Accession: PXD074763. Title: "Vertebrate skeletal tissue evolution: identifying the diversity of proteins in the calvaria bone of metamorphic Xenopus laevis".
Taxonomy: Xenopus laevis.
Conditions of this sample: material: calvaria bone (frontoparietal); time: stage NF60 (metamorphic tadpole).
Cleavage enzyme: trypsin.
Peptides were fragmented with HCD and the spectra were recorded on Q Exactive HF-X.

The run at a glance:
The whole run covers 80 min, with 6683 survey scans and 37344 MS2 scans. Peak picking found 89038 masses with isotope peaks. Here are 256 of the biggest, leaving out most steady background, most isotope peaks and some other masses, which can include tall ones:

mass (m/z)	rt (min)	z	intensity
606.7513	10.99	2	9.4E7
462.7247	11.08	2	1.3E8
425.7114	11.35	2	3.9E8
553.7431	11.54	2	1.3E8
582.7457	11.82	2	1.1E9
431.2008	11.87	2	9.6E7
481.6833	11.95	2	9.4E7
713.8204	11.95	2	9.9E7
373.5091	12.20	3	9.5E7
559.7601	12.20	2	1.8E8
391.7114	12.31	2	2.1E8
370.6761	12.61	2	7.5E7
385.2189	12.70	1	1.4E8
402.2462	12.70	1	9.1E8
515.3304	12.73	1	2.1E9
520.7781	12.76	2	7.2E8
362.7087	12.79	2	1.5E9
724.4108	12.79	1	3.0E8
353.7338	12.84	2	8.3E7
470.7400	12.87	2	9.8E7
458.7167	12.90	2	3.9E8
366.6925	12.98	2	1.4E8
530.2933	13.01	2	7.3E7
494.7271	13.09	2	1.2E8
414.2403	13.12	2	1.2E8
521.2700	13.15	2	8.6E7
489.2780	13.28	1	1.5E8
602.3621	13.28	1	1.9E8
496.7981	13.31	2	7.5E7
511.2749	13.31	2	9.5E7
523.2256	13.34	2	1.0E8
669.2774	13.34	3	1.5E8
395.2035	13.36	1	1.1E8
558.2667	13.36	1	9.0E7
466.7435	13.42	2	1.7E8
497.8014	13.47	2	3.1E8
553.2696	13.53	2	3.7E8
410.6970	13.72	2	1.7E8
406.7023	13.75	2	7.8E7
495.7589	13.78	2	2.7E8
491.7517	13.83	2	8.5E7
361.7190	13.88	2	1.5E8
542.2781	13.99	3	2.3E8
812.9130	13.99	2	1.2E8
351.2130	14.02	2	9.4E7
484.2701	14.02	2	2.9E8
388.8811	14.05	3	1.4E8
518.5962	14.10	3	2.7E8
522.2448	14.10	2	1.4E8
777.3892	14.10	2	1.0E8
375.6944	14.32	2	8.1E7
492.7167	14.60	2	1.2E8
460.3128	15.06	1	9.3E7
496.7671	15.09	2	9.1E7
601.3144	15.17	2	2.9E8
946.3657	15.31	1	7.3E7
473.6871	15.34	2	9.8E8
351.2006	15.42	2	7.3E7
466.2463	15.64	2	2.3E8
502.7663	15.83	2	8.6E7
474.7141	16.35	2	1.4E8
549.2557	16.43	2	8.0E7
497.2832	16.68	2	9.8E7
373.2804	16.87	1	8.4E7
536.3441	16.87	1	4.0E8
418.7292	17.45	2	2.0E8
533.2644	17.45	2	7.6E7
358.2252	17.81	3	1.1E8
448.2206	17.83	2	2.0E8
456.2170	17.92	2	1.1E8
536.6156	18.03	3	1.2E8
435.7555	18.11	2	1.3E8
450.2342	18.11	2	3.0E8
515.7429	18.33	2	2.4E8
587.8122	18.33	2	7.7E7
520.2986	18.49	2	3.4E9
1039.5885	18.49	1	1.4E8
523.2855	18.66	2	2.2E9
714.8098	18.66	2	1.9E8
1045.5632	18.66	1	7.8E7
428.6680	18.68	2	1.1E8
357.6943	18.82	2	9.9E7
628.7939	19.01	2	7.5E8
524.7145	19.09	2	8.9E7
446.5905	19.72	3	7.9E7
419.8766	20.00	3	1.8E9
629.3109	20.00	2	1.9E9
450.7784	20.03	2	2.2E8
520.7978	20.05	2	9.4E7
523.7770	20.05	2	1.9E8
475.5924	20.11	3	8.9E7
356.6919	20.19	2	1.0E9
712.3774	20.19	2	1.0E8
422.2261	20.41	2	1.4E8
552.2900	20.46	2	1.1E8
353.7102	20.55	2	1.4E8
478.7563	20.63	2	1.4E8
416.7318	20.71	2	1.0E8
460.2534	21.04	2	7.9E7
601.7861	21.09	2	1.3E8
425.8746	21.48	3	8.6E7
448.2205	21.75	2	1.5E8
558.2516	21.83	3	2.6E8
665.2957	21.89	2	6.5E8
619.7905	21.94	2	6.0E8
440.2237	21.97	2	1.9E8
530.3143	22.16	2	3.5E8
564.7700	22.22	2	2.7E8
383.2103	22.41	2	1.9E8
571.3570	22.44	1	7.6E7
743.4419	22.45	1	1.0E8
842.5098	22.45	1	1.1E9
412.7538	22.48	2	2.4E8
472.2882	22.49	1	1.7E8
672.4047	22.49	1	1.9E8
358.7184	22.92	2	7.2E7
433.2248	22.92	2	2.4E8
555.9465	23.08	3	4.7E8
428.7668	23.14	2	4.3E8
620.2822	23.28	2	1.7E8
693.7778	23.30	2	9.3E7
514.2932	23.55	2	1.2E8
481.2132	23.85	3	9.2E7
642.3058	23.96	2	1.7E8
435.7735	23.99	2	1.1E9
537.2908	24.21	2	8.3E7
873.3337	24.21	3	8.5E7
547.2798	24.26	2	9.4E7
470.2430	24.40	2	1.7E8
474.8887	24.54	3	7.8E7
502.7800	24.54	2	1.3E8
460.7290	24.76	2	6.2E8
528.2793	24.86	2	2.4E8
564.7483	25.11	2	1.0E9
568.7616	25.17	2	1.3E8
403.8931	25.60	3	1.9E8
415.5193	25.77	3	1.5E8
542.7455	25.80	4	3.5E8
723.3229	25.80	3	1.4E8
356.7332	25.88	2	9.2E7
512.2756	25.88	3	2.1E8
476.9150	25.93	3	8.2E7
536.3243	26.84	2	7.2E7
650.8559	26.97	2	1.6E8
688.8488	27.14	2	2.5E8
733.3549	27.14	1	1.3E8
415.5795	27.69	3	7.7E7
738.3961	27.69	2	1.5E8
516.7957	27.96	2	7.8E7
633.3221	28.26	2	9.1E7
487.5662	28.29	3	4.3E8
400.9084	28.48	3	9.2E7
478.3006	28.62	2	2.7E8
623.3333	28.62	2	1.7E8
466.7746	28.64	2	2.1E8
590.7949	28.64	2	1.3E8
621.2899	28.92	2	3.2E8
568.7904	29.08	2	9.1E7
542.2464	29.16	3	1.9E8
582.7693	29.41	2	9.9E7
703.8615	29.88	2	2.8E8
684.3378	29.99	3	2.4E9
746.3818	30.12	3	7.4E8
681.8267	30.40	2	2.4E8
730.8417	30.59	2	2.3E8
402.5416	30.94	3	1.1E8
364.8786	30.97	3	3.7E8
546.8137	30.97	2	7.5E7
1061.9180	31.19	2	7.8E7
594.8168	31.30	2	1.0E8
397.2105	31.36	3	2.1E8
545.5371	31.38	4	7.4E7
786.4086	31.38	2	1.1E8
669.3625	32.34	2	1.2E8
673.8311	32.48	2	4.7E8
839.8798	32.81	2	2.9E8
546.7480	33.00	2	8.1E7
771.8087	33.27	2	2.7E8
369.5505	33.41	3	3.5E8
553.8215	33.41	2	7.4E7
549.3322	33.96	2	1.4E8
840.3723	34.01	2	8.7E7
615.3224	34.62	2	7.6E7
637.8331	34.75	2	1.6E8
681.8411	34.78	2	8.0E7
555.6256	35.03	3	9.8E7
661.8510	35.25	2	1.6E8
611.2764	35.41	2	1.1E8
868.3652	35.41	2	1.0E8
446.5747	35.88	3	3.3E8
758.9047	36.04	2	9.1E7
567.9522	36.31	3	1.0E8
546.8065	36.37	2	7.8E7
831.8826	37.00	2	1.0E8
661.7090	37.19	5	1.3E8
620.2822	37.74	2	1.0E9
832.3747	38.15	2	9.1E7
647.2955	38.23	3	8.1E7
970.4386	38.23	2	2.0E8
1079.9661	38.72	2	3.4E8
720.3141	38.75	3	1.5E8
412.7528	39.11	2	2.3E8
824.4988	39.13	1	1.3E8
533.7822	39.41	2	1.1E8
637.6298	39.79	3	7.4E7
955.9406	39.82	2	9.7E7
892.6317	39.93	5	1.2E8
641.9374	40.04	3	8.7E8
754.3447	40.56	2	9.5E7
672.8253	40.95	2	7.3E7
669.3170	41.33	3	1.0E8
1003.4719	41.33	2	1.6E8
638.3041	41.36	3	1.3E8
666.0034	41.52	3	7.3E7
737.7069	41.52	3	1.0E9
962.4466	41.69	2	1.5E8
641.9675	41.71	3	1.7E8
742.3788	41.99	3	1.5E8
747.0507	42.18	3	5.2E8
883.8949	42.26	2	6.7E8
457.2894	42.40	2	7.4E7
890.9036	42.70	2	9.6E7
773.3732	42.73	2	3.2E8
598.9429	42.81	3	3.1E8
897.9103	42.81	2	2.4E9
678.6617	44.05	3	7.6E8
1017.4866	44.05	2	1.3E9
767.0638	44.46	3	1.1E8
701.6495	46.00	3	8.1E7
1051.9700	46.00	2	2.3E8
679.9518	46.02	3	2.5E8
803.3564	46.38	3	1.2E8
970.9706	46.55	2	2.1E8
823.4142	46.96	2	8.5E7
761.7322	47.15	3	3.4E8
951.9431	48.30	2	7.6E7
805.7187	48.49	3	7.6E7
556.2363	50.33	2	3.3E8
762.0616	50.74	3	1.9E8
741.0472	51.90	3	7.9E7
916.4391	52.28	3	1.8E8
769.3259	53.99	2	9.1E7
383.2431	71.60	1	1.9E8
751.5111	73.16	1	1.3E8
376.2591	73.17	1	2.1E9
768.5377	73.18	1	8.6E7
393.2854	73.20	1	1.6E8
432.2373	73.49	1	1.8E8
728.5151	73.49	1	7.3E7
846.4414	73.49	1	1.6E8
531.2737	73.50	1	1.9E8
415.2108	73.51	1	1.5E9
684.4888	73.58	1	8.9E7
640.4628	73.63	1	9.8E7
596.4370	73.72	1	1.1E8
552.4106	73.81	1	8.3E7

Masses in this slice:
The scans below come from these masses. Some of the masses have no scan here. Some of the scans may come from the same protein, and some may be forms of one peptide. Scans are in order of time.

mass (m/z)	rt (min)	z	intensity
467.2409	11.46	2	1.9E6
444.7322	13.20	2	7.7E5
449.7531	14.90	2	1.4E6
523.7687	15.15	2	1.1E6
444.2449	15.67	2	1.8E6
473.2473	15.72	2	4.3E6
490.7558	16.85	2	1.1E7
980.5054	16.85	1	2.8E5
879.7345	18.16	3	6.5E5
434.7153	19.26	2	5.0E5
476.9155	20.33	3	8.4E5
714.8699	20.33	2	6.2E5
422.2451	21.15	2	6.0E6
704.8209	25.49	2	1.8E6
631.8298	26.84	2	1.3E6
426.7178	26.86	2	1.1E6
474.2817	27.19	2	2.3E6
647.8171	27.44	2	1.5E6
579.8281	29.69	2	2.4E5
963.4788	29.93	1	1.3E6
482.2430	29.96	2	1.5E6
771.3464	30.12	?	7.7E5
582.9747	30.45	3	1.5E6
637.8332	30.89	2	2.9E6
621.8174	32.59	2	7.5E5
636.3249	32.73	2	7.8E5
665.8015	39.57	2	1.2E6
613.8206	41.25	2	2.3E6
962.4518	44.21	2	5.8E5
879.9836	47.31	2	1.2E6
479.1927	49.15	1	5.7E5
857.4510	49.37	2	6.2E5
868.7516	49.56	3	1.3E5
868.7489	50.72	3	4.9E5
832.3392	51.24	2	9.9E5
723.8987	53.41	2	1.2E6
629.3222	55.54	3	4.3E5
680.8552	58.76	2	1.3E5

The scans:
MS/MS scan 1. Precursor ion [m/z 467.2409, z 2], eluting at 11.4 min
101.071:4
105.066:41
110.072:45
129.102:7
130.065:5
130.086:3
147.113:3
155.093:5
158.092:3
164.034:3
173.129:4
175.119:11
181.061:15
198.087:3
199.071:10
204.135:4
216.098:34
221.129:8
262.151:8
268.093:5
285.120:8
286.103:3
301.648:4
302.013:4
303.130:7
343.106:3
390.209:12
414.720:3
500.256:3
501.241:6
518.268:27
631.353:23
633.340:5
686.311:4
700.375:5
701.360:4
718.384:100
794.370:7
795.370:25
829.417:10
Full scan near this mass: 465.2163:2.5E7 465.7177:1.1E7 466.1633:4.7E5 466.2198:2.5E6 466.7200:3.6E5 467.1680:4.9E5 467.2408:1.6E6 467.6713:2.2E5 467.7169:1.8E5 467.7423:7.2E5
What each peak is:
  718.384 y6
  216.098 b2
  518.268 y4
  631.353 y5
  390.209 y3
  175.119 y1
  199.071 b2-NH3
  829.417 y7-NH3
  262.151 y2
  285.120 b3-H2O
  303.130 b3
  501.241 y4-NH3
  700.375 y6-H2O
  101.071 imm(Q)
  701.360 y6-NH3
  158.092 y1-NH3
  414.720 y7-H2O++
  198.087 b2-H2O
  500.256 y4-H2O
  286.103 b3-NH3
Putative IDs:
#1 SQSLQQSR (very strong, 98%)
Protein: Uncharacterized protein (XELAEV_18032707mg, A0A974HDB1)

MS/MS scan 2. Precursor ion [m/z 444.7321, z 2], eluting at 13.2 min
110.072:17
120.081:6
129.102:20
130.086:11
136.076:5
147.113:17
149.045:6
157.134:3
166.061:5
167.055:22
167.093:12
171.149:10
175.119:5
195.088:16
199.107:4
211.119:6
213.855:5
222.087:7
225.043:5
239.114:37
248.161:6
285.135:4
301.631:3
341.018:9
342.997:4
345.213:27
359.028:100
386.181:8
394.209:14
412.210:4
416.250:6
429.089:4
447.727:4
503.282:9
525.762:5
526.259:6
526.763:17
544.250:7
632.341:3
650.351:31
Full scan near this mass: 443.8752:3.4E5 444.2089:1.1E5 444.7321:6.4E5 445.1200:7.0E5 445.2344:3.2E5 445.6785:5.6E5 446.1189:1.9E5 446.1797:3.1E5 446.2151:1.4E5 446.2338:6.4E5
What each peak is:
  239.114 b2
  650.351 y6
  345.213 y3
  129.102 y1-H2O
  147.113 y1
  110.072 imm(H)
  394.209 y7++
  130.086 y1-NH3
  503.282 y5
  386.181 b3
  544.250 b5
  248.161 y2
  416.250 y4
  120.081 imm(F)
  211.119 a2
  199.107 int. PT
  285.135 int. HF
  632.341 y6-H2O
Putative IDs:
#1 THFSAPTK (very strong, 99%)
Protein: Fibrillar collagen NC1 domain-containing protein (XELAEV_18021620mg, A0A974HRJ9)

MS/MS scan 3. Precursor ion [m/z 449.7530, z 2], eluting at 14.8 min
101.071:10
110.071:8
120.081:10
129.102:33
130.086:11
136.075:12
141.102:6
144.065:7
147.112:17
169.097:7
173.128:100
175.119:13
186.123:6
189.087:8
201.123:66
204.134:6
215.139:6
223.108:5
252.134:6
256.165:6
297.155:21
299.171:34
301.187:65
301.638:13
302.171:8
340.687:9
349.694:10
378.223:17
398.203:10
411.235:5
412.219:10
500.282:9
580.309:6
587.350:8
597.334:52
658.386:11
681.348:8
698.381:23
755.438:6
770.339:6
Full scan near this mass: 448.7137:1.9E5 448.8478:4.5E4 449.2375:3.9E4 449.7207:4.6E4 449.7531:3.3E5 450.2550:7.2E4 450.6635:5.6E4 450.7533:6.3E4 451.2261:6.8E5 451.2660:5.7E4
What each peak is:
  173.128 a2
  201.123 b2
  301.187 y3
  597.334 y6
  299.171 y6++
  129.102 y1-H2O
  698.381 y7
  297.155 int. PAQ
  147.112 y1
  130.086 y1-NH3
  412.219 y4-NH3
  398.203 int. TPAQ
  349.694 y7++
  101.071 imm(Q)
  340.687 y7-H2O++
  500.282 y5
  302.171 b3
  169.097 int. PA
  215.139 int. LT
  141.102 int. PA-CO
  580.309 b6-H2O
  204.134 y2
  186.123 y2-H2O
  411.235 y4-H2O
Putative IDs:
#1 SLTPAQPGK (very strong, 99%)
Protein: Uncharacterized protein (XELAEV_18032707mg, A0A974HDB1)

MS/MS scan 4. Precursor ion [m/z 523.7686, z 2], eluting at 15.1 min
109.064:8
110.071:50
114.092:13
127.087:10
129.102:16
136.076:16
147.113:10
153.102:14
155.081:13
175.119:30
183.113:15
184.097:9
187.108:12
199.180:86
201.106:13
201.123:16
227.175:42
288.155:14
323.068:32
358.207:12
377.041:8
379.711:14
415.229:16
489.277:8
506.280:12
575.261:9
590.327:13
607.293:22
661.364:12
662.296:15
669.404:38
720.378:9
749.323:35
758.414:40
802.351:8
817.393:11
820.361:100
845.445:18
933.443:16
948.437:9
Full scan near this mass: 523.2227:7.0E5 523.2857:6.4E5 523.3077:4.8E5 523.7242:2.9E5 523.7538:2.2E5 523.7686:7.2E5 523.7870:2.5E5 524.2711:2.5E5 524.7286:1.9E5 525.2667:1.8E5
What each peak is:
  820.361 y8
  199.180 a2
  227.175 b2
  749.323 y7
  129.102 y1-H2O
  415.229 y4
  933.443 y9
  662.296 y6
  155.081 int. GP
  358.207 y3
  147.113 y1
  127.087 int. GP-CO
  575.261 y5
  802.351 y8-H2O
Putative IDs:
#1 LLASSC(cam)GPNK (very strong, 99%)
Protein: Vascular endothelial growth factor C (vegfc.L, A0A974DX87)

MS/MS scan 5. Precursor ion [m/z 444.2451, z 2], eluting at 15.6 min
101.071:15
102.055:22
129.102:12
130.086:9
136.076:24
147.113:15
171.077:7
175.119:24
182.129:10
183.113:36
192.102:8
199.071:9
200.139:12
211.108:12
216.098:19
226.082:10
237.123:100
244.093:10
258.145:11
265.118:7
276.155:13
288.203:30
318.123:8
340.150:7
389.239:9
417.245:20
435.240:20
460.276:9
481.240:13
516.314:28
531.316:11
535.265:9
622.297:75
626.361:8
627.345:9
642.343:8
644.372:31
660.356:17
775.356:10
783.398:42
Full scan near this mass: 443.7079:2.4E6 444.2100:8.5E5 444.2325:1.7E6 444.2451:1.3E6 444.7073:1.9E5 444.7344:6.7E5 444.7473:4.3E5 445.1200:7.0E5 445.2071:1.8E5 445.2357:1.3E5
What each peak is:
  102.055 imm(E)
  435.240 precursor-H2O++
  660.356 y6
  101.071 a1
  147.113 y1
  481.240 b5-H2O
  276.155 y2
  200.139 a2
  129.102 y1-H2O
  211.108 b2-NH3
  258.145 y2-H2O
  531.316 y5
  130.086 y1-NH3
  460.276 y4
  389.239 y3
  642.343 y6-H2O
  340.150 b3-NH3
Putative IDs:
#1 QVEAALEK (very strong, 99%)
Protein: LOC397792 protein (LOC397792, B7ZS59)

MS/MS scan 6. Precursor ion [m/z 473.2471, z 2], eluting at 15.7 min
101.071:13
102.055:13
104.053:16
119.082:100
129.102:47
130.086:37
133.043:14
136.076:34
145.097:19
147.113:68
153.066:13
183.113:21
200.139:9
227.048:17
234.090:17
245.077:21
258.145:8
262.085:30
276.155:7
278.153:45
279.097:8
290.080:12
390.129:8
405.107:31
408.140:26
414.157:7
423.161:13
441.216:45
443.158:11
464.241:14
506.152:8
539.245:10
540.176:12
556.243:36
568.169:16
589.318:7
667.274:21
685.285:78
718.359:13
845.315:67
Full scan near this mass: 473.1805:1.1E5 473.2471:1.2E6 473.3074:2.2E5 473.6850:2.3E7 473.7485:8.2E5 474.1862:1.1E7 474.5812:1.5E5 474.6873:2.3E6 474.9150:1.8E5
What each peak is:
  147.113 y1
  129.102 y1-H2O
  130.086 y1-NH3
  464.241 precursor-H2O++
  102.055 imm(E)
  101.071 a1
  718.359 y6
  539.245 b5-H2O
  200.139 a2
  258.145 y2-H2O
  276.155 y2
  589.318 y5
Putative IDs:
#1 QVEEALEK (strong, 85%)
Protein: a variant or close relative of LOC397792 protein (LOC397792, B7ZS59)
Likely also present: TC(cam)EDYMK (2+), giving b2 262.085, y2 278.153, y3 441.216, b4 506.152, y4 556.243, y5 685.285, y6 845.315

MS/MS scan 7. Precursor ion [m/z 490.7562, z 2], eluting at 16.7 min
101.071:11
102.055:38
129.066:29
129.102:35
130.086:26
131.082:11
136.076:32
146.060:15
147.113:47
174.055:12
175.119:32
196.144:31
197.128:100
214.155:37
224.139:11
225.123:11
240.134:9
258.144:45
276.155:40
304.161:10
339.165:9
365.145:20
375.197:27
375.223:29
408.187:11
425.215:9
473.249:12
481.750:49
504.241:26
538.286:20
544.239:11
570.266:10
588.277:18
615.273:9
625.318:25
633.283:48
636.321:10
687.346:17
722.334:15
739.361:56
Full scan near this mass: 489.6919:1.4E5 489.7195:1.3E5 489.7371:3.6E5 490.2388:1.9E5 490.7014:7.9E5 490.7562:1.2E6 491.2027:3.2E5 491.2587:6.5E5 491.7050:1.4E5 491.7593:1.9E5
What each peak is:
  739.361 y6
  481.750 precursor-H2O++
  147.113 y1
  258.144 y2-H2O
  276.155 y2
  102.055 imm(E)
  214.155 a2
  129.102 y1-H2O
  136.076 imm(Y)
  375.223 y3
  130.086 y1-NH3
  625.318 y5
  538.286 y4
  365.145 int. NSY
  588.277 b5-H2O
  687.346 b6-H2O
  722.334 y6-NH3
  101.071 a1
  225.123 b2-NH3
  224.139 b2-H2O
  304.161 y5-H2O++
  425.215 b4-H2O
  339.165 b3-NH3
Putative IDs:
#1 QINSYVEK (very strong, 99%)
Protein: LOC397792 protein (LOC397792, B7ZS59)

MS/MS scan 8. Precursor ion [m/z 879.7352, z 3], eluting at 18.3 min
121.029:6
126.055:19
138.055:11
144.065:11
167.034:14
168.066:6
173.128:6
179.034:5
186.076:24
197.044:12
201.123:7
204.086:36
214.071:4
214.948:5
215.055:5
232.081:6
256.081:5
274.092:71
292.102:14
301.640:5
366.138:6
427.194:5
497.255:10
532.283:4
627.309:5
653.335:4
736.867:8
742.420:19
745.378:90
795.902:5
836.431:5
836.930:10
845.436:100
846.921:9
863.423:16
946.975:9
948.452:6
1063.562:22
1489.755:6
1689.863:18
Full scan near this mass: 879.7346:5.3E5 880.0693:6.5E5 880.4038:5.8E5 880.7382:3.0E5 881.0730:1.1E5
What each peak is:
  845.436 Y0++
  745.378 y13++
  274.092 oxonium NeuAc-H2O
  204.086 oxonium HexNAc
  186.076 oxonium HexNAc-H2O
  1063.562 y9
  742.420 y6
  1689.863 Y0
  292.102 oxonium NeuAc
  144.065 oxonium HexNAc fragment
  138.055 oxonium HexNAc fragment
  497.255 y13+++
  946.975 Y1++
  736.867 y13-NH3++
  201.123 b2
  948.452 b9
  1489.755 y13
  168.066 oxonium HexNAc-2H2O
  366.138 oxonium HexHexNAc
  173.128 a2
  795.902 y14++
  427.194 int. PSNQ
  627.309 b6
  653.335 y11++
  532.283 y4
Putative IDs:
#1 VTPSNQPSHPIQTQR with O-linked sugar of composition HexNAc1Hex1NeuAc2 (+947.323 Da); the site is not settled (strong, 90%)
Protein: Uncharacterized protein (XELAEV_18032707mg, A0A974HDB1)

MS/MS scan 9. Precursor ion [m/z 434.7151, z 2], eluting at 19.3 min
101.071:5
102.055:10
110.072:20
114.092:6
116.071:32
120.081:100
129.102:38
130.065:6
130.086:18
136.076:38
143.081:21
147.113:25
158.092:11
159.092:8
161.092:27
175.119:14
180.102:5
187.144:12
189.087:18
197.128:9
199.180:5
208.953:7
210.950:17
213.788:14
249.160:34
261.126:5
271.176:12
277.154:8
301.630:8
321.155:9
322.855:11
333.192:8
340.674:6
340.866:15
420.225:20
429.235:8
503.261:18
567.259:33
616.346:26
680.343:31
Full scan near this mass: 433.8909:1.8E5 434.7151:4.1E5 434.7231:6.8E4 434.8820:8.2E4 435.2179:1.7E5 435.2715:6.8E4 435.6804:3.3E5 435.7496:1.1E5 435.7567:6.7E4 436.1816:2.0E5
What each peak is:
  129.102 y1-H2O
  567.259 y4
  680.343 y5
  161.092 a2
  616.346 y5-CH4SO
  147.113 y1
  420.225 y3
  130.086 y1-NH3
  189.087 b2
  503.261 y4-CH4SO
  159.092 imm(W)
  333.192 y2
  340.674 y5++
Putative IDs:
#1 STIM(ox)SWK (very strong, 99%)
Protein: a variant or close relative of LOC397792 protein (LOC397792, B7ZS59)

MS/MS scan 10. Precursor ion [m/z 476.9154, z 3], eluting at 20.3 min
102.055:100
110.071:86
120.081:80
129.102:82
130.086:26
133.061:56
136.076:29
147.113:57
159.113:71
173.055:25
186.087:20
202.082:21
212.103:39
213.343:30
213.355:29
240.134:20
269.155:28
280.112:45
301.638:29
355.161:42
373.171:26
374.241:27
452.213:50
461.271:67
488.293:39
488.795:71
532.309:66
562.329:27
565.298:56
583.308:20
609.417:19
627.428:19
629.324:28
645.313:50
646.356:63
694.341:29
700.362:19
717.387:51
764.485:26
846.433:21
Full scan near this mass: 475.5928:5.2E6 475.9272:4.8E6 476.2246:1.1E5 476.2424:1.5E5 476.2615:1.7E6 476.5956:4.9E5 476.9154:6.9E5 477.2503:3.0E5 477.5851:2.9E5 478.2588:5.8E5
What each peak is:
  102.055 a1
  129.102 y1-H2O
  461.271 y4
  532.309 y5
  646.356 y6
  147.113 y1
  565.298 b5-H2O
  717.387 y7
  452.213 b4-H2O
  355.161 b3-H2O
  694.341 b6-H2O
  629.324 y6-NH3
  374.241 y3
  373.171 b3
  130.086 y1-NH3
  846.433 y8
  202.082 int. SN
  240.134 b2-H2O
  186.087 int. AN
  583.308 b5
  700.362 y7-NH3
Putative IDs:
#1 EKDPLEANASNLK (very strong, 99%)
Protein: EF-hand domain-containing protein (XELAEV_18030306mg, A0A974CT52)

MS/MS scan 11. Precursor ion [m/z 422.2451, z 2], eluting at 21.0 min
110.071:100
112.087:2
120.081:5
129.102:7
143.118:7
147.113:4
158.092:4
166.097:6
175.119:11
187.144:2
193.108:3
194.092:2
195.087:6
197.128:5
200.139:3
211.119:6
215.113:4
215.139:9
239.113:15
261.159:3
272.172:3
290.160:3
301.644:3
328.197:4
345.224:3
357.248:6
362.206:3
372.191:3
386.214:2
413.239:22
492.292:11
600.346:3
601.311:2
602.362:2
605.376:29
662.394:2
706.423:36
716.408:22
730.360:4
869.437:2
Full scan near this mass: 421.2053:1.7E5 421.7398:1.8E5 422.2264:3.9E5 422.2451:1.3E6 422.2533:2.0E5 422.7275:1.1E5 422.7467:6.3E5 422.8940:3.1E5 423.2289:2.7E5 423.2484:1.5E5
What each peak is:
  110.071 imm(H)
  706.423 y6
  605.376 y5
  413.239 precursor-H2O++
  239.113 b2
  175.119 y1
  492.292 y4
  215.139 int. TL
  211.119 a2
  120.081 imm(F)
  197.128 int. TL-H2O
  215.113 y2-NH3
  328.197 y3-NH3
  158.092 y1-NH3
  261.159 int. LF
  345.224 y3
  362.206 int. TLF
  112.087 imm(R-NH3)
  187.144 int. TL-CO
Putative IDs:
#1 HTLFLGR (very strong, 99%)
Protein: LOC397792 protein (LOC397792, B7ZS59)

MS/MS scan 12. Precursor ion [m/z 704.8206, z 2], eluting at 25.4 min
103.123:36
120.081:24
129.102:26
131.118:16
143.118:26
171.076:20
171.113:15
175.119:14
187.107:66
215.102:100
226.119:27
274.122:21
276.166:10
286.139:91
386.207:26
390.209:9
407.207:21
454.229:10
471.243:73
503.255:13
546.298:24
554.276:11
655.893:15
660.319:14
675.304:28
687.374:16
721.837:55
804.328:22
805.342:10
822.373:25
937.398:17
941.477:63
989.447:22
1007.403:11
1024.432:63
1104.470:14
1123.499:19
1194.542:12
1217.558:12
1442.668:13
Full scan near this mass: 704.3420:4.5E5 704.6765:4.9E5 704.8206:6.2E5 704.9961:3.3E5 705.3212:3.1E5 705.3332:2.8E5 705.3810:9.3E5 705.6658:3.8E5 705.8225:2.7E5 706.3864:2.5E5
What each peak is:
  215.102 b2
  286.139 b3
  187.107 a2
  1024.432 y9
  675.304 y6
  129.102 y1-H2O
  143.118 int. VA-CO
  822.373 y7
  120.081 imm(F)
  1123.499 y10
  937.398 y8
  171.113 int. VA
  503.255 y4
  1194.542 y11
  1007.403 y9-NH3
  454.229 b5-H2O
  805.342 y7-NH3
Putative IDs:
#1 DVAVSDFGDNNQK (very strong, 99%)
Protein: Fibrillar collagen NC1 domain-containing protein (XELAEV_18021620mg, A0A974HRJ9)

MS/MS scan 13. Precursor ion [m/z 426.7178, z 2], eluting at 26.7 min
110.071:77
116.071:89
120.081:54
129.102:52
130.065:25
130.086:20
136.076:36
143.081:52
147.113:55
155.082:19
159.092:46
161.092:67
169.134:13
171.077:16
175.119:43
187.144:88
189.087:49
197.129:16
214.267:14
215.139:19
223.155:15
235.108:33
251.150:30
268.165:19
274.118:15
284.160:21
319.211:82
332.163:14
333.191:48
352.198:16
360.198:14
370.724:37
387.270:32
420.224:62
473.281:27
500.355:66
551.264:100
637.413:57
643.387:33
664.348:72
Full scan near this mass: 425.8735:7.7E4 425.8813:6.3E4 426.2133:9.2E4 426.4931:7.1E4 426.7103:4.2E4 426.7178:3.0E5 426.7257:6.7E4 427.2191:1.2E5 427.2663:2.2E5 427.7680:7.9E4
Compared with scan 9, this peptide measures about 15.99 Da lighter. The peaks in common include scan 9's b2, y1, y2 and y3. Shifted by that mass: scan 9's y4 to 551.264, y5 to 664.348.
What each peak is:
  551.264 y4
  664.348 y5
  161.092 a2
  420.224 y3
  147.113 y1
  129.102 y1-H2O
  189.087 b2
  333.191 y2
  159.092 imm(W)
  284.160 b3-H2O
  130.086 y1-NH3
  171.077 b2-H2O
  332.163 int. IMS
Putative IDs:
#1 STIMSWK (very strong, 99%)
Protein: a variant or close relative of LOC397792 protein (LOC397792, B7ZS59)
Likely also present: LPGIIAGGR (2+), giving y1 175.119, b3 268.165, y4 360.198, y5 473.281, y7 643.387

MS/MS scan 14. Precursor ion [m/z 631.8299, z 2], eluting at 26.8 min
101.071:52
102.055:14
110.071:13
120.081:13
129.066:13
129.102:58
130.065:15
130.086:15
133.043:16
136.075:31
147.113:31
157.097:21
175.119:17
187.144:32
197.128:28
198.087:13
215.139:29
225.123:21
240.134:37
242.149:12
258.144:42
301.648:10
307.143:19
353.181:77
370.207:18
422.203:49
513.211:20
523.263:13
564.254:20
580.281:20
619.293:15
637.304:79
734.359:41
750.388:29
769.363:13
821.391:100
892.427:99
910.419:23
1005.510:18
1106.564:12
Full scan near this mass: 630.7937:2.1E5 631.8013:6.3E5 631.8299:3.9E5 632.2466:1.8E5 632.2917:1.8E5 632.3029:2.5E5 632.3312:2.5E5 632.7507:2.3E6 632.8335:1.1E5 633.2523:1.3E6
What each peak is:
  821.391 y7
  892.427 y8
  129.102 a2
  101.071 imm(Q)
  258.144 b3
  734.359 y6
  240.134 b3-H2O
  157.097 b2
  564.254 y4
  1005.510 y9
  175.119 y1
  133.043 imm(C(cam))
  1106.564 y10
Putative IDs:
#1 GVTLASGLC(cam)TQR (very strong, 99%)
Protein: Fibrillar collagen NC1 domain-containing protein (XELAEV_18021620mg, A0A974HRJ9)

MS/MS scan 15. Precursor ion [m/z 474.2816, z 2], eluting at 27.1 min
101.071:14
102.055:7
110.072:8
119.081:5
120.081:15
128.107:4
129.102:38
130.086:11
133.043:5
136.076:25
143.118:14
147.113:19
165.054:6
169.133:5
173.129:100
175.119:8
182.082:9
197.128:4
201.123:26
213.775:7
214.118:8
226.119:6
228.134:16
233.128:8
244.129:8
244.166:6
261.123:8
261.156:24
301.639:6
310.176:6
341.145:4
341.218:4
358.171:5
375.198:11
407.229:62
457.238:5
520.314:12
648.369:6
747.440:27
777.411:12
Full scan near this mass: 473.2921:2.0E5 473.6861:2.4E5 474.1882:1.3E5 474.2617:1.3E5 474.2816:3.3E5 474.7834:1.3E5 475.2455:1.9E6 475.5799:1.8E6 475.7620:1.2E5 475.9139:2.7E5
What each peak is:
  173.129 a2
  407.229 y3
  129.102 y1-H2O
  747.440 y6
  201.123 b2
  136.076 imm(Y)
  147.113 y1
  228.134 int. VQ
  101.071 imm(Q)
  520.314 y4
  130.086 y1-NH3
  233.128 int. PY-CO
  261.123 int. PY
  648.369 y5
  310.176 y2
  341.218 int. VQI
Putative IDs:
#1 TVVQIPYK (very strong, 99%)
Protein: LOC397792 protein (LOC397792, B7ZS59)

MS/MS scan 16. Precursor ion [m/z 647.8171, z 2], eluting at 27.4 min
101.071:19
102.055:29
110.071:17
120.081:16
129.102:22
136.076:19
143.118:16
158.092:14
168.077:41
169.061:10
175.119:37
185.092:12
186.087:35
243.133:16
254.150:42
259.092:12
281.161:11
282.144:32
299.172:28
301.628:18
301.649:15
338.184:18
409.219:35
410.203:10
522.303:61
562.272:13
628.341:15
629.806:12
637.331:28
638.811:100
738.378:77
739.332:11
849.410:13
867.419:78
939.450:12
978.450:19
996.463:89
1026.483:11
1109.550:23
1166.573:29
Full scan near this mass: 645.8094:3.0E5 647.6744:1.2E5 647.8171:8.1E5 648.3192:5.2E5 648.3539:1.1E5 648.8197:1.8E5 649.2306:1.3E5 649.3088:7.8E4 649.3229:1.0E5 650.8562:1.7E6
What each peak is:
  638.811 precursor-H2O++
  996.463 y8
  867.419 y7
  738.378 y6
  522.303 y4
  168.077 b2-H2O
  175.119 y1
  409.219 y3
  186.087 b2
  282.144 b3-NH3
  1166.573 y10
  102.055 imm(E)
  637.331 y5
  299.172 b3
  1109.550 y9
  136.076 imm(Y)
  101.071 a1
  978.450 y8-H2O
  338.184 y2
  243.133 int. IE
  158.092 a2
  849.410 y7-H2O
  259.092 int. EE
  939.450 b9-H2O
  281.161 b3-H2O
  169.061 b2-NH3
  410.203 b4-H2O
Putative IDs:
#1 QGIEETDIAYR (very strong, 99%)
Protein: Fibrillar collagen NC1 domain-containing protein (XELAEV_18021620mg, A0A974HRJ9)

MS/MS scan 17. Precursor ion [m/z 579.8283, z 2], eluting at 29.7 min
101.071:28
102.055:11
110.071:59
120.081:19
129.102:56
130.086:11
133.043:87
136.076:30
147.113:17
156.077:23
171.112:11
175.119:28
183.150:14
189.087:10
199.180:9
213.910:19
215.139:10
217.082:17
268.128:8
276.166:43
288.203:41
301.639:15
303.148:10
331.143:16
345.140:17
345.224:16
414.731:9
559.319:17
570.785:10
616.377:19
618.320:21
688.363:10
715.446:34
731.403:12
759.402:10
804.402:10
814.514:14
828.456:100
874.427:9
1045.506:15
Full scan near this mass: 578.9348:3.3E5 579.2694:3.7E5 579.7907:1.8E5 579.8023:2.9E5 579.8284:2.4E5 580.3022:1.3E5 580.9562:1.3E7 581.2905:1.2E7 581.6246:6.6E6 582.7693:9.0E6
What each peak is:
  288.203 y2
  715.446 y6
  101.071 imm(Q)
  175.119 y1
  616.377 y5
  345.140 b3
  217.082 b2
  814.514 y7
  102.055 imm(E)
  189.087 a2
Putative IDs:
#1 SEQVVSIQIR (very strong, 99%)
Protein: EF-hand domain-containing protein (XELAEV_18030306mg, A0A974CT52)

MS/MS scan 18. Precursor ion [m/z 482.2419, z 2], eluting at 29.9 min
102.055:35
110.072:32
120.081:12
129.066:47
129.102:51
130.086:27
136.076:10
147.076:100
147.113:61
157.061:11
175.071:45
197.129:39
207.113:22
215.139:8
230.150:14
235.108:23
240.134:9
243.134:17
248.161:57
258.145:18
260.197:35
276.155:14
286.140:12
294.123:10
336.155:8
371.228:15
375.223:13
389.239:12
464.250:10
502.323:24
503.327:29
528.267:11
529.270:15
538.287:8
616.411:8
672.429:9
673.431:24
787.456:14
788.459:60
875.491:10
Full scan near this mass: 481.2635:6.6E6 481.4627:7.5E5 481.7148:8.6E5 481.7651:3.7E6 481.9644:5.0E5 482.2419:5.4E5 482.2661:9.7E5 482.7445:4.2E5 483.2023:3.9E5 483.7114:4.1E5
Compared with scan 7, the neutral mass is about 17.03 Da lighter. Shared peaks include scan 7's y1, y2, y3 and y4.
What each peak is:
  147.113 y1
  129.102 y1-H2O
  197.129 a2
  102.055 imm(E)
  130.086 y1-NH3
  207.113 b2-H2O
  258.145 y2-H2O
  276.155 y2
  375.223 y3
  136.076 imm(Y)
  538.287 y4
Putative IDs:
#1 (pyro)-QINSYVEK (very strong, 99%)
Protein: LOC397792 protein (LOC397792, B7ZS59)

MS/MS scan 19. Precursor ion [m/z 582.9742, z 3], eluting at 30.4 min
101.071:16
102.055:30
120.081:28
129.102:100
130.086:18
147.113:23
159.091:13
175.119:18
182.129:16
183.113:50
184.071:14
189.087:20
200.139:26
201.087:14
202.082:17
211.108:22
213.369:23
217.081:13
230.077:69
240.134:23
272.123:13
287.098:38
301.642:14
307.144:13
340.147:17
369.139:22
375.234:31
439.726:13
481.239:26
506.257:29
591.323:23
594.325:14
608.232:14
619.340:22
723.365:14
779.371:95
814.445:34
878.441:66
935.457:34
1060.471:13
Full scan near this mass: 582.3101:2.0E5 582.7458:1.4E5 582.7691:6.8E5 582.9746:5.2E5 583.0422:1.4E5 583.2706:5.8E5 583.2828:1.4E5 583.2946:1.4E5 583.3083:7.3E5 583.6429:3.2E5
What each peak is:
  129.102 y1-H2O
  878.441 y7
  814.445 y7-CH4SO
  102.055 imm(E)
  481.239 b5-H2O
  200.139 a2
  147.113 y1
  211.108 b2-NH3
  130.086 y1-NH3
  340.147 b3-NH3
  101.071 a1
  723.365 b7-H2O
  594.325 b6-H2O
  272.123 int. EAA
  159.091 imm(W)
  439.726 y7++
Putative IDs:
#1 QVEAALEKPTIM(ox)SWK (weak, 60%)
Protein: LOC397792 protein (LOC397792, B7ZS59), if the peptide is right

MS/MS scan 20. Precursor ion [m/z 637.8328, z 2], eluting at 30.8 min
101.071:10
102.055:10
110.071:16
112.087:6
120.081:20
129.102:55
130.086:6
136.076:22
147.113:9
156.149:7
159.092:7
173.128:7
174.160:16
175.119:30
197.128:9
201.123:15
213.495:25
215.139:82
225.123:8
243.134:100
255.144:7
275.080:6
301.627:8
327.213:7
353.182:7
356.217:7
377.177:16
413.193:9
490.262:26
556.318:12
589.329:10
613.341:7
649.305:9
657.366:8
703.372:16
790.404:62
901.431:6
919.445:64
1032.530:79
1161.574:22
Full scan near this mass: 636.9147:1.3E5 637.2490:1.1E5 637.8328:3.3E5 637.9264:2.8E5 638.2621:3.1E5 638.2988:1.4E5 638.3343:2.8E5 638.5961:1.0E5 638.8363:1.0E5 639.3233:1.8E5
What each peak is:
  243.134 b2
  215.139 a2
  1032.530 y9
  919.445 y8
  790.404 y7
  175.119 y1
  490.262 y4
  1161.574 y10
  377.177 y3
  703.372 y6
  201.123 int. IS
  589.329 y5
  102.055 imm(E)
  225.123 b2-H2O
  173.128 int. IS-CO
  356.217 b3
  901.431 y8-H2O
  112.087 imm(R-NH3)
Putative IDs:
#1 IEIESNVISDR (very strong, 99%)
Protein: Uncharacterized protein (XELAEV_18032707mg, A0A974HDB1)

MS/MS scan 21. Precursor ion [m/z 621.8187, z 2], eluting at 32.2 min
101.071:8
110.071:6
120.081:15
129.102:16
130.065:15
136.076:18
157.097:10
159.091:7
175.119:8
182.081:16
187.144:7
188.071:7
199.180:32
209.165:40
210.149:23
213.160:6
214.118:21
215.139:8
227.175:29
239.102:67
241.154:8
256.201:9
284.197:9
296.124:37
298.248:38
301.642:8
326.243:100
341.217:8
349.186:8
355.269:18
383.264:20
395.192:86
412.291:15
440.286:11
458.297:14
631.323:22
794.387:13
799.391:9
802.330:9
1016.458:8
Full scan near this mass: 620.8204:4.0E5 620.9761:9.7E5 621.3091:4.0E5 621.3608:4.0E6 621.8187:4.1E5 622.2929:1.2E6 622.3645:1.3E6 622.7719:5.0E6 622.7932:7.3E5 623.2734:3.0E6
What each peak is: no ion series assigned
Putative IDs: no reliable match

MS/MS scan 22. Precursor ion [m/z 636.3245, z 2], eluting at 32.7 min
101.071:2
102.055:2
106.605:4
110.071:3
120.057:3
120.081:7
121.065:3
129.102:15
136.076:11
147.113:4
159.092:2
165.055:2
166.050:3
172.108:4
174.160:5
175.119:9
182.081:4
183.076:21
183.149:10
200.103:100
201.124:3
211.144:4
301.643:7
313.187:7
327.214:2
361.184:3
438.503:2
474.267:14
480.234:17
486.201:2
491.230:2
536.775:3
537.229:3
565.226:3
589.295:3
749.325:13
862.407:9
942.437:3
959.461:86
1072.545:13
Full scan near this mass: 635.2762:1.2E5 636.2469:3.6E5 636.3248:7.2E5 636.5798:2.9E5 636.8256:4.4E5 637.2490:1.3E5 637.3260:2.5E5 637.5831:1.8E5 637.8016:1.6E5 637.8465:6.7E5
What each peak is:
  200.103 b2
  959.461 y8
  183.076 b2-NH3
  480.234 y8++
  474.267 y4
  1072.545 y9
  749.325 y6
  183.149 int. IP-CO
  862.407 y7
  175.119 y1
  313.187 b3
  211.144 int. IP
  172.108 a2
  589.295 y5
  536.775 y9++
  942.437 y8-NH3
  361.184 y3
  102.055 imm(E)
  486.201 int. PLC(cam)D
  101.071 imm(Q)
Putative IDs:
#1 AQIPLC(cam)DIGER (very strong, 99%)
Protein: Cocaine- and amphetamine-regulated transcript protein (XELAEV_18020569mg, A0A974D7K2)

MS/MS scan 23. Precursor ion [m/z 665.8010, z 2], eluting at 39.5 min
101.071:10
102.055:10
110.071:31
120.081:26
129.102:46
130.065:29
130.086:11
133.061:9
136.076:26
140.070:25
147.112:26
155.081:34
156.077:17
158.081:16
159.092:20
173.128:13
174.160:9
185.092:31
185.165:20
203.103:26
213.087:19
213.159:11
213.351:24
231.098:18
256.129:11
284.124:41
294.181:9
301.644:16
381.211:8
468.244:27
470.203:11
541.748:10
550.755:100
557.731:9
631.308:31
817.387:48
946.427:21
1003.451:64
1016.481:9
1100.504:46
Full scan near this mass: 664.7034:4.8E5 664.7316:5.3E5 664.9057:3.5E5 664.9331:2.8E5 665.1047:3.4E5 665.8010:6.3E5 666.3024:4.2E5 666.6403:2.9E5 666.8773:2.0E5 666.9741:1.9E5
What each peak is:
  550.755 y9++
  1003.451 y8
  817.387 y6
  1100.504 y9
  129.102 y1-H2O
  284.124 int. PGE
  155.081 int. PG
  631.308 y5
  468.244 y4
  136.076 imm(Y)
  203.103 a2
  120.081 imm(F)
  147.112 y1
  946.427 y7
  159.092 imm(W)
  213.087 b2-H2O
  231.098 b2
  130.086 y1-NH3
  256.129 int. TPG
  470.203 int. PGEW
  541.748 y9-H2O++
  102.055 a1
  294.181 y2
  381.211 y3
Putative IDs:
#1 ETPGEWYSSFK (very strong, 99%)
Protein: Fibrillar collagen NC1 domain-containing protein (XELAEV_18021620mg, A0A974HRJ9)

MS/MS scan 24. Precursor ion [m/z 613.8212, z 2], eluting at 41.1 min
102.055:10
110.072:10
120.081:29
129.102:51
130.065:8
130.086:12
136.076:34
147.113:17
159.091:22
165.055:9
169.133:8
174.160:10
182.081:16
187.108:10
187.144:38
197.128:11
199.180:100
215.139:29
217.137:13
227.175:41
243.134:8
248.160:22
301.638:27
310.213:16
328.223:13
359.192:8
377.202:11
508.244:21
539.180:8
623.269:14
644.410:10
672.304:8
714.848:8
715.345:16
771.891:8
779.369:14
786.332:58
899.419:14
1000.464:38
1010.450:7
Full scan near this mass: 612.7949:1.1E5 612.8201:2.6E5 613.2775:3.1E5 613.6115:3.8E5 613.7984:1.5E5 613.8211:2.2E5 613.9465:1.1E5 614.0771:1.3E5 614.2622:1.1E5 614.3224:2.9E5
What each peak is:
  199.180 a2
  786.332 y6
  129.102 y1-H2O
  227.175 b2
  1000.464 y8
  187.144 int. LT-CO
  136.076 imm(Y)
  215.139 int. LT
  248.160 y2
  508.244 y4
  147.113 y1
  310.213 b3-H2O
  623.269 y5
  899.419 y7
  328.223 b3
  130.086 y1-NH3
  197.128 int. LT-H2O
  377.202 y3
  102.055 imm(E)
  359.192 y3-H2O
  539.180 int. YDME
Putative IDs:
#1 LLTIYDMETK (very strong, 99%)
Protein: LOC397792 protein (LOC397792, B7ZS59)

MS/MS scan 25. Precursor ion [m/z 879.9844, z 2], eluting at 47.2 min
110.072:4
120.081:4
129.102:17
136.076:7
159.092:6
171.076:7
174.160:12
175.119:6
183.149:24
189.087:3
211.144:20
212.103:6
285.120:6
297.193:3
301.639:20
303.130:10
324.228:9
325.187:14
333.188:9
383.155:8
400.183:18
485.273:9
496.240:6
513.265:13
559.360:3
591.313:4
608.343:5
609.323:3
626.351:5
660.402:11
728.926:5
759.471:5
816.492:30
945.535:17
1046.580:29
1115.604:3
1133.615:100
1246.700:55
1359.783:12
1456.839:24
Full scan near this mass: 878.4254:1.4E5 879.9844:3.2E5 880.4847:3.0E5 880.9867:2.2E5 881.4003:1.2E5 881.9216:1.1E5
What each peak is:
  1133.615 y11
  1246.700 y12
  816.492 y8
  1046.580 y10
  1456.839 y14
  183.149 int. PI-CO
  211.144 int. PI
  400.183 b4
  945.535 y9
  325.187 int. NPI
  513.265 b5
  1359.783 y13
  660.402 y6
  303.130 b3
  333.188 y3
  485.273 a5
  324.228 int. PII
  383.155 b4-NH3
  171.076 b2-H2O
  175.119 y1
  212.103 int. NP
  496.240 b5-NH3
  285.120 b3-H2O
  759.471 y7
  608.343 b6-H2O
  728.926 y14++
  626.351 b6
  189.087 b2
  1115.604 y11-H2O
  559.360 y5
  609.323 b6-NH3
Putative IDs:
#1 STNPIISTEGVTLLGTR (very strong, 99%)
Protein: Fibrillar collagen NC1 domain-containing protein (XELAEV_18021620mg, A0A974HRJ9)

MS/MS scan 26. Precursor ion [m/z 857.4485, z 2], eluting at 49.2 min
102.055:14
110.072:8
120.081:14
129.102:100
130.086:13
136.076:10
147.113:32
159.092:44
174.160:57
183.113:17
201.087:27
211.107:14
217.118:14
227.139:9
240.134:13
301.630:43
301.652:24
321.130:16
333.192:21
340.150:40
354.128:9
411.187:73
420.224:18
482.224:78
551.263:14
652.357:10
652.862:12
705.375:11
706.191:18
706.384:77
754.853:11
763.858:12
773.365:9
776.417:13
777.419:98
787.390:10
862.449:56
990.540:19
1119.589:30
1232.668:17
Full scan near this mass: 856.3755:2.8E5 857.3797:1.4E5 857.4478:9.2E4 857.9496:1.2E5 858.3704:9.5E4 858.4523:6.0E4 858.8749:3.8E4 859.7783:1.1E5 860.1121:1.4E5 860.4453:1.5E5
What each peak is:
  129.102 y1-H2O
  482.224 b5
  411.187 b4
  862.449 y7
  159.092 imm(W)
  340.150 b3
  147.113 y1
  1119.589 y9
  201.087 int. EA
  333.192 y2
  990.540 y8
  420.224 y3
  1232.668 y10
  183.113 a2
  102.055 imm(E)
  211.107 b2
  551.263 y4
  130.086 y1-NH3
  652.862 y11++ isotope
  652.357 y11++
Putative IDs:
#1 (pyro)-QVEAALEKPTIMSWK (very strong, 99%)
Protein: LOC397792 protein (LOC397792, B7ZS59)

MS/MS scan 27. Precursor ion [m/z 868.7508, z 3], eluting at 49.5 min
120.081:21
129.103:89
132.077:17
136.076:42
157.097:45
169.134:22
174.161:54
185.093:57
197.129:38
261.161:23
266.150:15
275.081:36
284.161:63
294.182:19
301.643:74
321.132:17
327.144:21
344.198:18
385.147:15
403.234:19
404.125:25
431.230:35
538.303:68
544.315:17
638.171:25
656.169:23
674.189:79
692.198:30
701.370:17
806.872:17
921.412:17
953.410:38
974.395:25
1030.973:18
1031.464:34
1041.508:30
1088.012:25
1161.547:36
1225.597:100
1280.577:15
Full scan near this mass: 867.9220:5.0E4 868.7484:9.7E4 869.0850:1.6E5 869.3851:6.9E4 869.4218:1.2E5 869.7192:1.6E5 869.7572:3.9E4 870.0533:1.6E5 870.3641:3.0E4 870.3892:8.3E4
What each peak is:
  1225.597 y10
  129.103 y1-H2O
  538.303 y4
  284.161 b3
  185.093 b2
  157.097 a2
  136.076 imm(Y)
  431.230 b4
  1041.508 y8
  120.081 imm(F)
  294.182 y2
  403.234 a4
  1030.973 y17++
  344.198 int. PVF
  701.370 y5
  544.315 b5
  266.150 b3-H2O
Putative IDs:
#1 SPVFLYEDQN(deam)GKPSPENYPFFK (strong, 85%)
Protein: Fibrillar collagen NC1 domain-containing protein (XELAEV_18021620mg, A0A974HRJ9)

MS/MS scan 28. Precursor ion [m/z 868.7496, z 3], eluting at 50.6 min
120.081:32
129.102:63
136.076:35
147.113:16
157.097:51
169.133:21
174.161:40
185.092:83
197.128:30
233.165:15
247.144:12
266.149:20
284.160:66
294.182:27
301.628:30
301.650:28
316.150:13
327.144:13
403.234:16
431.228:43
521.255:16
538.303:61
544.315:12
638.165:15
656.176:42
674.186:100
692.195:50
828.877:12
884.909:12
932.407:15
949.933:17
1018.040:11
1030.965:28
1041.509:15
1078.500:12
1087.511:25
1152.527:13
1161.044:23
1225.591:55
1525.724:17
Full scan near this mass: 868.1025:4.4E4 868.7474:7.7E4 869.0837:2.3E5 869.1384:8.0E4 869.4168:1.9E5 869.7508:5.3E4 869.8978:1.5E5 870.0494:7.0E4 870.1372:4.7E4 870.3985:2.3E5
The same precursor as scan 27. Shared peaks include scan 27's b3, b4, b5, y2, y4, y8, y10 and y17++.
What each peak is:
  185.092 b2
  284.160 b3
  129.102 y1-H2O
  538.303 y4
  1225.591 y10
  157.097 a2
  431.228 b4
  136.076 imm(Y)
  120.081 imm(F)
  197.128 int. PV
  1030.965 y17++
  294.182 y2
  1087.511 y18++
  1161.044 y19++
  169.133 int. PV-CO
  266.149 b3-H2O
  1525.724 y13
  147.113 y1
  403.234 a4
  521.255 y8++
  1041.509 y8
  1152.527 y19-NH3++
  884.909 y15++
  544.315 b5
  247.144 int. VF
  1078.500 y18-H2O++
Putative IDs:
#1 SPVFLYEDQN(deam)GKPSPENYPFFK (strong, 95%)
Protein: Fibrillar collagen NC1 domain-containing protein (XELAEV_18021620mg, A0A974HRJ9)

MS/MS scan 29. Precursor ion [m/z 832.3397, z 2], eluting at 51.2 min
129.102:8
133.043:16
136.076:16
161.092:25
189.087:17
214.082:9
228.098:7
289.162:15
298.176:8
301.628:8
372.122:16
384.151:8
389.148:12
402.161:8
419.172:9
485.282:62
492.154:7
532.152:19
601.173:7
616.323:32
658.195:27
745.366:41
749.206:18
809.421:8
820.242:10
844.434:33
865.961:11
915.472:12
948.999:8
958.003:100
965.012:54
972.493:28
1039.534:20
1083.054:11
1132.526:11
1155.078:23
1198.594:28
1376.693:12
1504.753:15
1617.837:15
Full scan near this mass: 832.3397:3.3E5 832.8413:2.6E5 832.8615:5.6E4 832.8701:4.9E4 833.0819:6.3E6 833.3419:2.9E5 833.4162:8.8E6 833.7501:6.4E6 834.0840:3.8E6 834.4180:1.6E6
What each peak is:
  485.282 y5
  745.366 y7
  844.434 y8
  616.323 y6
  972.493 y10
  532.152 b4
  749.206 b6
  133.043 imm(C(cam))
  372.122 b3
  289.162 y3
  915.472 y9
  389.148 int. LDC(cam)
  1132.526 y11
  820.242 b7
Putative IDs:
#1 C(pyrocam)LDC(cam)C(cam)GAVEMPVGGR (moderate, 70%)
Protein: Uncharacterized protein (XELAEV_18032707mg, A0A974HDB1), if the peptide is right

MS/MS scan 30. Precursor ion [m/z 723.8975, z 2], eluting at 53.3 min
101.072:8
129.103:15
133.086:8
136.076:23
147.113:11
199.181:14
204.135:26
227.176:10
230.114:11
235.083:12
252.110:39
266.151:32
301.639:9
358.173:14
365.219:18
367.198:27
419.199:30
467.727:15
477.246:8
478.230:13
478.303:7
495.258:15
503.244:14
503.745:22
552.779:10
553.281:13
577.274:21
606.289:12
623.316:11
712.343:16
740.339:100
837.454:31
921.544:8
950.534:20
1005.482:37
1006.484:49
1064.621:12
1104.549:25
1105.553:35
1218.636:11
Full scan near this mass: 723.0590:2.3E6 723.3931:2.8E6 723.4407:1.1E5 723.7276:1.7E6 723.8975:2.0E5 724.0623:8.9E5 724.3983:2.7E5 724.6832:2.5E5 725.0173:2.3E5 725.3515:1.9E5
What each peak is:
  136.076 imm(Y)
  129.103 y1-H2O
  147.113 y1
  101.072 imm(Q)
  921.544 y8
Putative IDs:
#1 GPEELSLLQGYLK (weak, 60%)
Protein: EF-hand domain-containing protein (XELAEV_18030306mg, A0A974CT52), if the peptide is right
Likely also present: NHPDLYPPAVLLLTQQYGK (3+), giving y2 204.135, b2 252.110, y3 367.198, y4 495.258, b5 577.274, y5 623.316, b6 740.339, y8 950.534, b9 1005.482, b10 1104.549

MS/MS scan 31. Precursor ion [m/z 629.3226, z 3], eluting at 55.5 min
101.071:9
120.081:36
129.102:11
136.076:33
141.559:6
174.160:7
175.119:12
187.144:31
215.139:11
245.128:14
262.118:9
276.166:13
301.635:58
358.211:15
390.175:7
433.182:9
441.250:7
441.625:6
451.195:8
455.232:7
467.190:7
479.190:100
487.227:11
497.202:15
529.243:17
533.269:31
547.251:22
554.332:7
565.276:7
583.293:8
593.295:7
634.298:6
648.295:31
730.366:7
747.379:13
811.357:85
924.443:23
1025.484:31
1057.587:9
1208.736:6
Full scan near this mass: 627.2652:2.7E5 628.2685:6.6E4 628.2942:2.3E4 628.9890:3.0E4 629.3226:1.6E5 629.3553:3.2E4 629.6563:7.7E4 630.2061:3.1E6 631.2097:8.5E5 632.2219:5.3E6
What each peak is:
  811.357 y6
  120.081 imm(F)
  136.076 imm(Y)
  1025.484 y8
  533.269 y4
  648.295 y5
  187.144 int. IT-CO
  924.443 y7
  358.211 int. PFL
  245.128 int. PF
  747.379 b6
  276.166 y2
  175.119 y1
  487.227 b4
  215.139 int. IT
  101.071 imm(Q)
  262.118 b2
  390.175 b3
  634.298 b5
Putative IDs:
#1 FNQPFLITIYDQETR via the M+1 peak (very strong, 99%)
Protein: a variant or close relative of LOC397792 protein (LOC397792, B7ZS59)

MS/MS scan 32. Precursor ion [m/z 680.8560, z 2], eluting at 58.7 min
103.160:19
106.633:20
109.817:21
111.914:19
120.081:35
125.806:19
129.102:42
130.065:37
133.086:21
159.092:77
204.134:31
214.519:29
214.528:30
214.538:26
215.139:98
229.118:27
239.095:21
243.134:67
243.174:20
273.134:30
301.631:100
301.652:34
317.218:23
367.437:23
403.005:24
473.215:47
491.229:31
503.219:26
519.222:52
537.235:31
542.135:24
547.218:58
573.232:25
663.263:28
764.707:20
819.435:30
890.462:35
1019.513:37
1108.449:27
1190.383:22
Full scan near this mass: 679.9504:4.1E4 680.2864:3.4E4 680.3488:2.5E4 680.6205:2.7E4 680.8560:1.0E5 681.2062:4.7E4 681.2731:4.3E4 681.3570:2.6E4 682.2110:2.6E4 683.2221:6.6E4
What each peak is:
  215.139 a2
  243.134 b2
  129.102 y1-H2O
  1019.513 y9
  890.462 y8
  204.134 y2
  819.435 y7
  503.219 int. MEEL
  317.218 y3
Putative IDs:
#1 ELVEAMEELLGK (very strong, 99%)
Protein: Cocaine- and amphetamine-regulated transcript protein (XELAEV_18020569mg, A0A974D7K2)

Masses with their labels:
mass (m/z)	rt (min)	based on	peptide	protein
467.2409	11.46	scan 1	SQSLQQSR	Uncharacterized protein (A0A974HDB1)
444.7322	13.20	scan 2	THFSAPTK	Fibrillar collagen NC1 domain-containing protein (A0A974HRJ9)
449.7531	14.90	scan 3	SLTPAQPGK	Uncharacterized protein (A0A974HDB1)
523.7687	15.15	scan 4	LLASSC(cam)GPNK	vegfc.L
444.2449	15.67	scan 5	QVEAALEK	LOC397792 protein (B7ZS59)
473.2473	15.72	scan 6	QVEEALEK	a variant or close relative of LOC397792 protein (B7ZS59)
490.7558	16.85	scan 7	QINSYVEK	LOC397792 protein (B7ZS59)
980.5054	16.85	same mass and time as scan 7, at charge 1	QINSYVEK	LOC397792 protein (B7ZS59)
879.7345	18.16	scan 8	VTPSNQPSHPIQTQR plus O-linked sugar of composition HexNAc1Hex1NeuAc2 (+947.323 Da), site not determined	Uncharacterized protein (A0A974HDB1)
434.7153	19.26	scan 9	STIM(ox)SWK	a variant or close relative of LOC397792 protein (B7ZS59)
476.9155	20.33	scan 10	EKDPLEANASNLK	EF-hand domain-containing protein (A0A974CT52)
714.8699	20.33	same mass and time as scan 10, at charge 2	EKDPLEANASNLK	EF-hand domain-containing protein (A0A974CT52)
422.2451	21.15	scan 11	HTLFLGR	LOC397792 protein (B7ZS59)
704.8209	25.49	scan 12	DVAVSDFGDNNQK	Fibrillar collagen NC1 domain-containing protein (A0A974HRJ9)
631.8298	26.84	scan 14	GVTLASGLC(cam)TQR	Fibrillar collagen NC1 domain-containing protein (A0A974HRJ9)
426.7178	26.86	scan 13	STIMSWK	a variant or close relative of LOC397792 protein (B7ZS59)
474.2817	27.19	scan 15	TVVQIPYK	LOC397792 protein (B7ZS59)
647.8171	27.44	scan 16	QGIEETDIAYR	Fibrillar collagen NC1 domain-containing protein (A0A974HRJ9)
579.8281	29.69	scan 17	SEQVVSIQIR	EF-hand domain-containing protein (A0A974CT52)
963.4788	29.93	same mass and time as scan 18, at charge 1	(pyro)-QINSYVEK	LOC397792 protein (B7ZS59)
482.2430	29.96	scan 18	(pyro)-QINSYVEK	LOC397792 protein (B7ZS59)
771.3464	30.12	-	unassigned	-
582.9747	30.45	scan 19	QVEAALEKPTIM(ox)SWK (uncertain)	LOC397792 protein (B7ZS59), if the peptide is right
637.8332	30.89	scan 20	IEIESNVISDR	Uncharacterized protein (A0A974HDB1)
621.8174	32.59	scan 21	unassigned	-
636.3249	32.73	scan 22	AQIPLC(cam)DIGER	Cocaine- and amphetamine-regulated transcript protein (A0A974D7K2)
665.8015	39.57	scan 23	ETPGEWYSSFK	Fibrillar collagen NC1 domain-containing protein (A0A974HRJ9)
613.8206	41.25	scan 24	LLTIYDMETK	LOC397792 protein (B7ZS59)
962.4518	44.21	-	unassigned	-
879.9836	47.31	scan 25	STNPIISTEGVTLLGTR	Fibrillar collagen NC1 domain-containing protein (A0A974HRJ9)
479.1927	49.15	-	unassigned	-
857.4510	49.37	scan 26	(pyro)-QVEAALEKPTIMSWK	LOC397792 protein (B7ZS59)
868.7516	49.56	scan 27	SPVFLYEDQN(deam)GKPSPENYPFFK	Fibrillar collagen NC1 domain-containing protein (A0A974HRJ9)
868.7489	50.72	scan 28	SPVFLYEDQN(deam)GKPSPENYPFFK	Fibrillar collagen NC1 domain-containing protein (A0A974HRJ9)
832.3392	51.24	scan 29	C(pyrocam)LDC(cam)C(cam)GAVEMPVGGR (uncertain)	Uncharacterized protein (A0A974HDB1), if the peptide is right
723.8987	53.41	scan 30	GPEELSLLQGYLK (uncertain)	EF-hand domain-containing protein (A0A974CT52), if the peptide is right
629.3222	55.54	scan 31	FNQPFLITIYDQETR via the M+1 peak	a variant or close relative of LOC397792 protein (B7ZS59)
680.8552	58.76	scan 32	ELVEAMEELLGK	Cocaine- and amphetamine-regulated transcript protein (A0A974D7K2)

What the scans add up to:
- Scans 1, 3, 8 and 20: 4 peptides of Uncharacterized protein (XELAEV_18032707mg, A0A974HDB1). These scans cover residues 31-39, 128-138, 178-192 and 236-243 of its 268 residues. Scan 29 may belong here too.
- Scans 2, 12, 14, 16, 23, 25, 27 and 28: 7 peptides of Fibrillar collagen NC1 domain-containing protein (XELAEV_18021620mg, A0A974HRJ9). These scans cover residues 159-181, 186-193, 240-261, 299-315, 1777-1787 and 1893-1905 of its 1917 residues.
- Scans 5, 6, 7, 9, 11, 13, 15, 18, 24, 26 and 31: 9 peptides of LOC397792 protein (LOC397792, B7ZS59) or of its close relatives. Scan 19 may belong here too.
- Scans 10 and 17: 2 peptides of EF-hand domain-containing protein (XELAEV_18030306mg, A0A974CT52). These scans cover residues 28-37 and 56-68 of its 269 residues. Scan 30 may belong here too.
- Scans 22 and 32: 2 peptides of Cocaine- and amphetamine-regulated transcript protein (XELAEV_18020569mg, A0A974D7K2). These scans cover residues 46-57 and 69-79 of its 108 residues.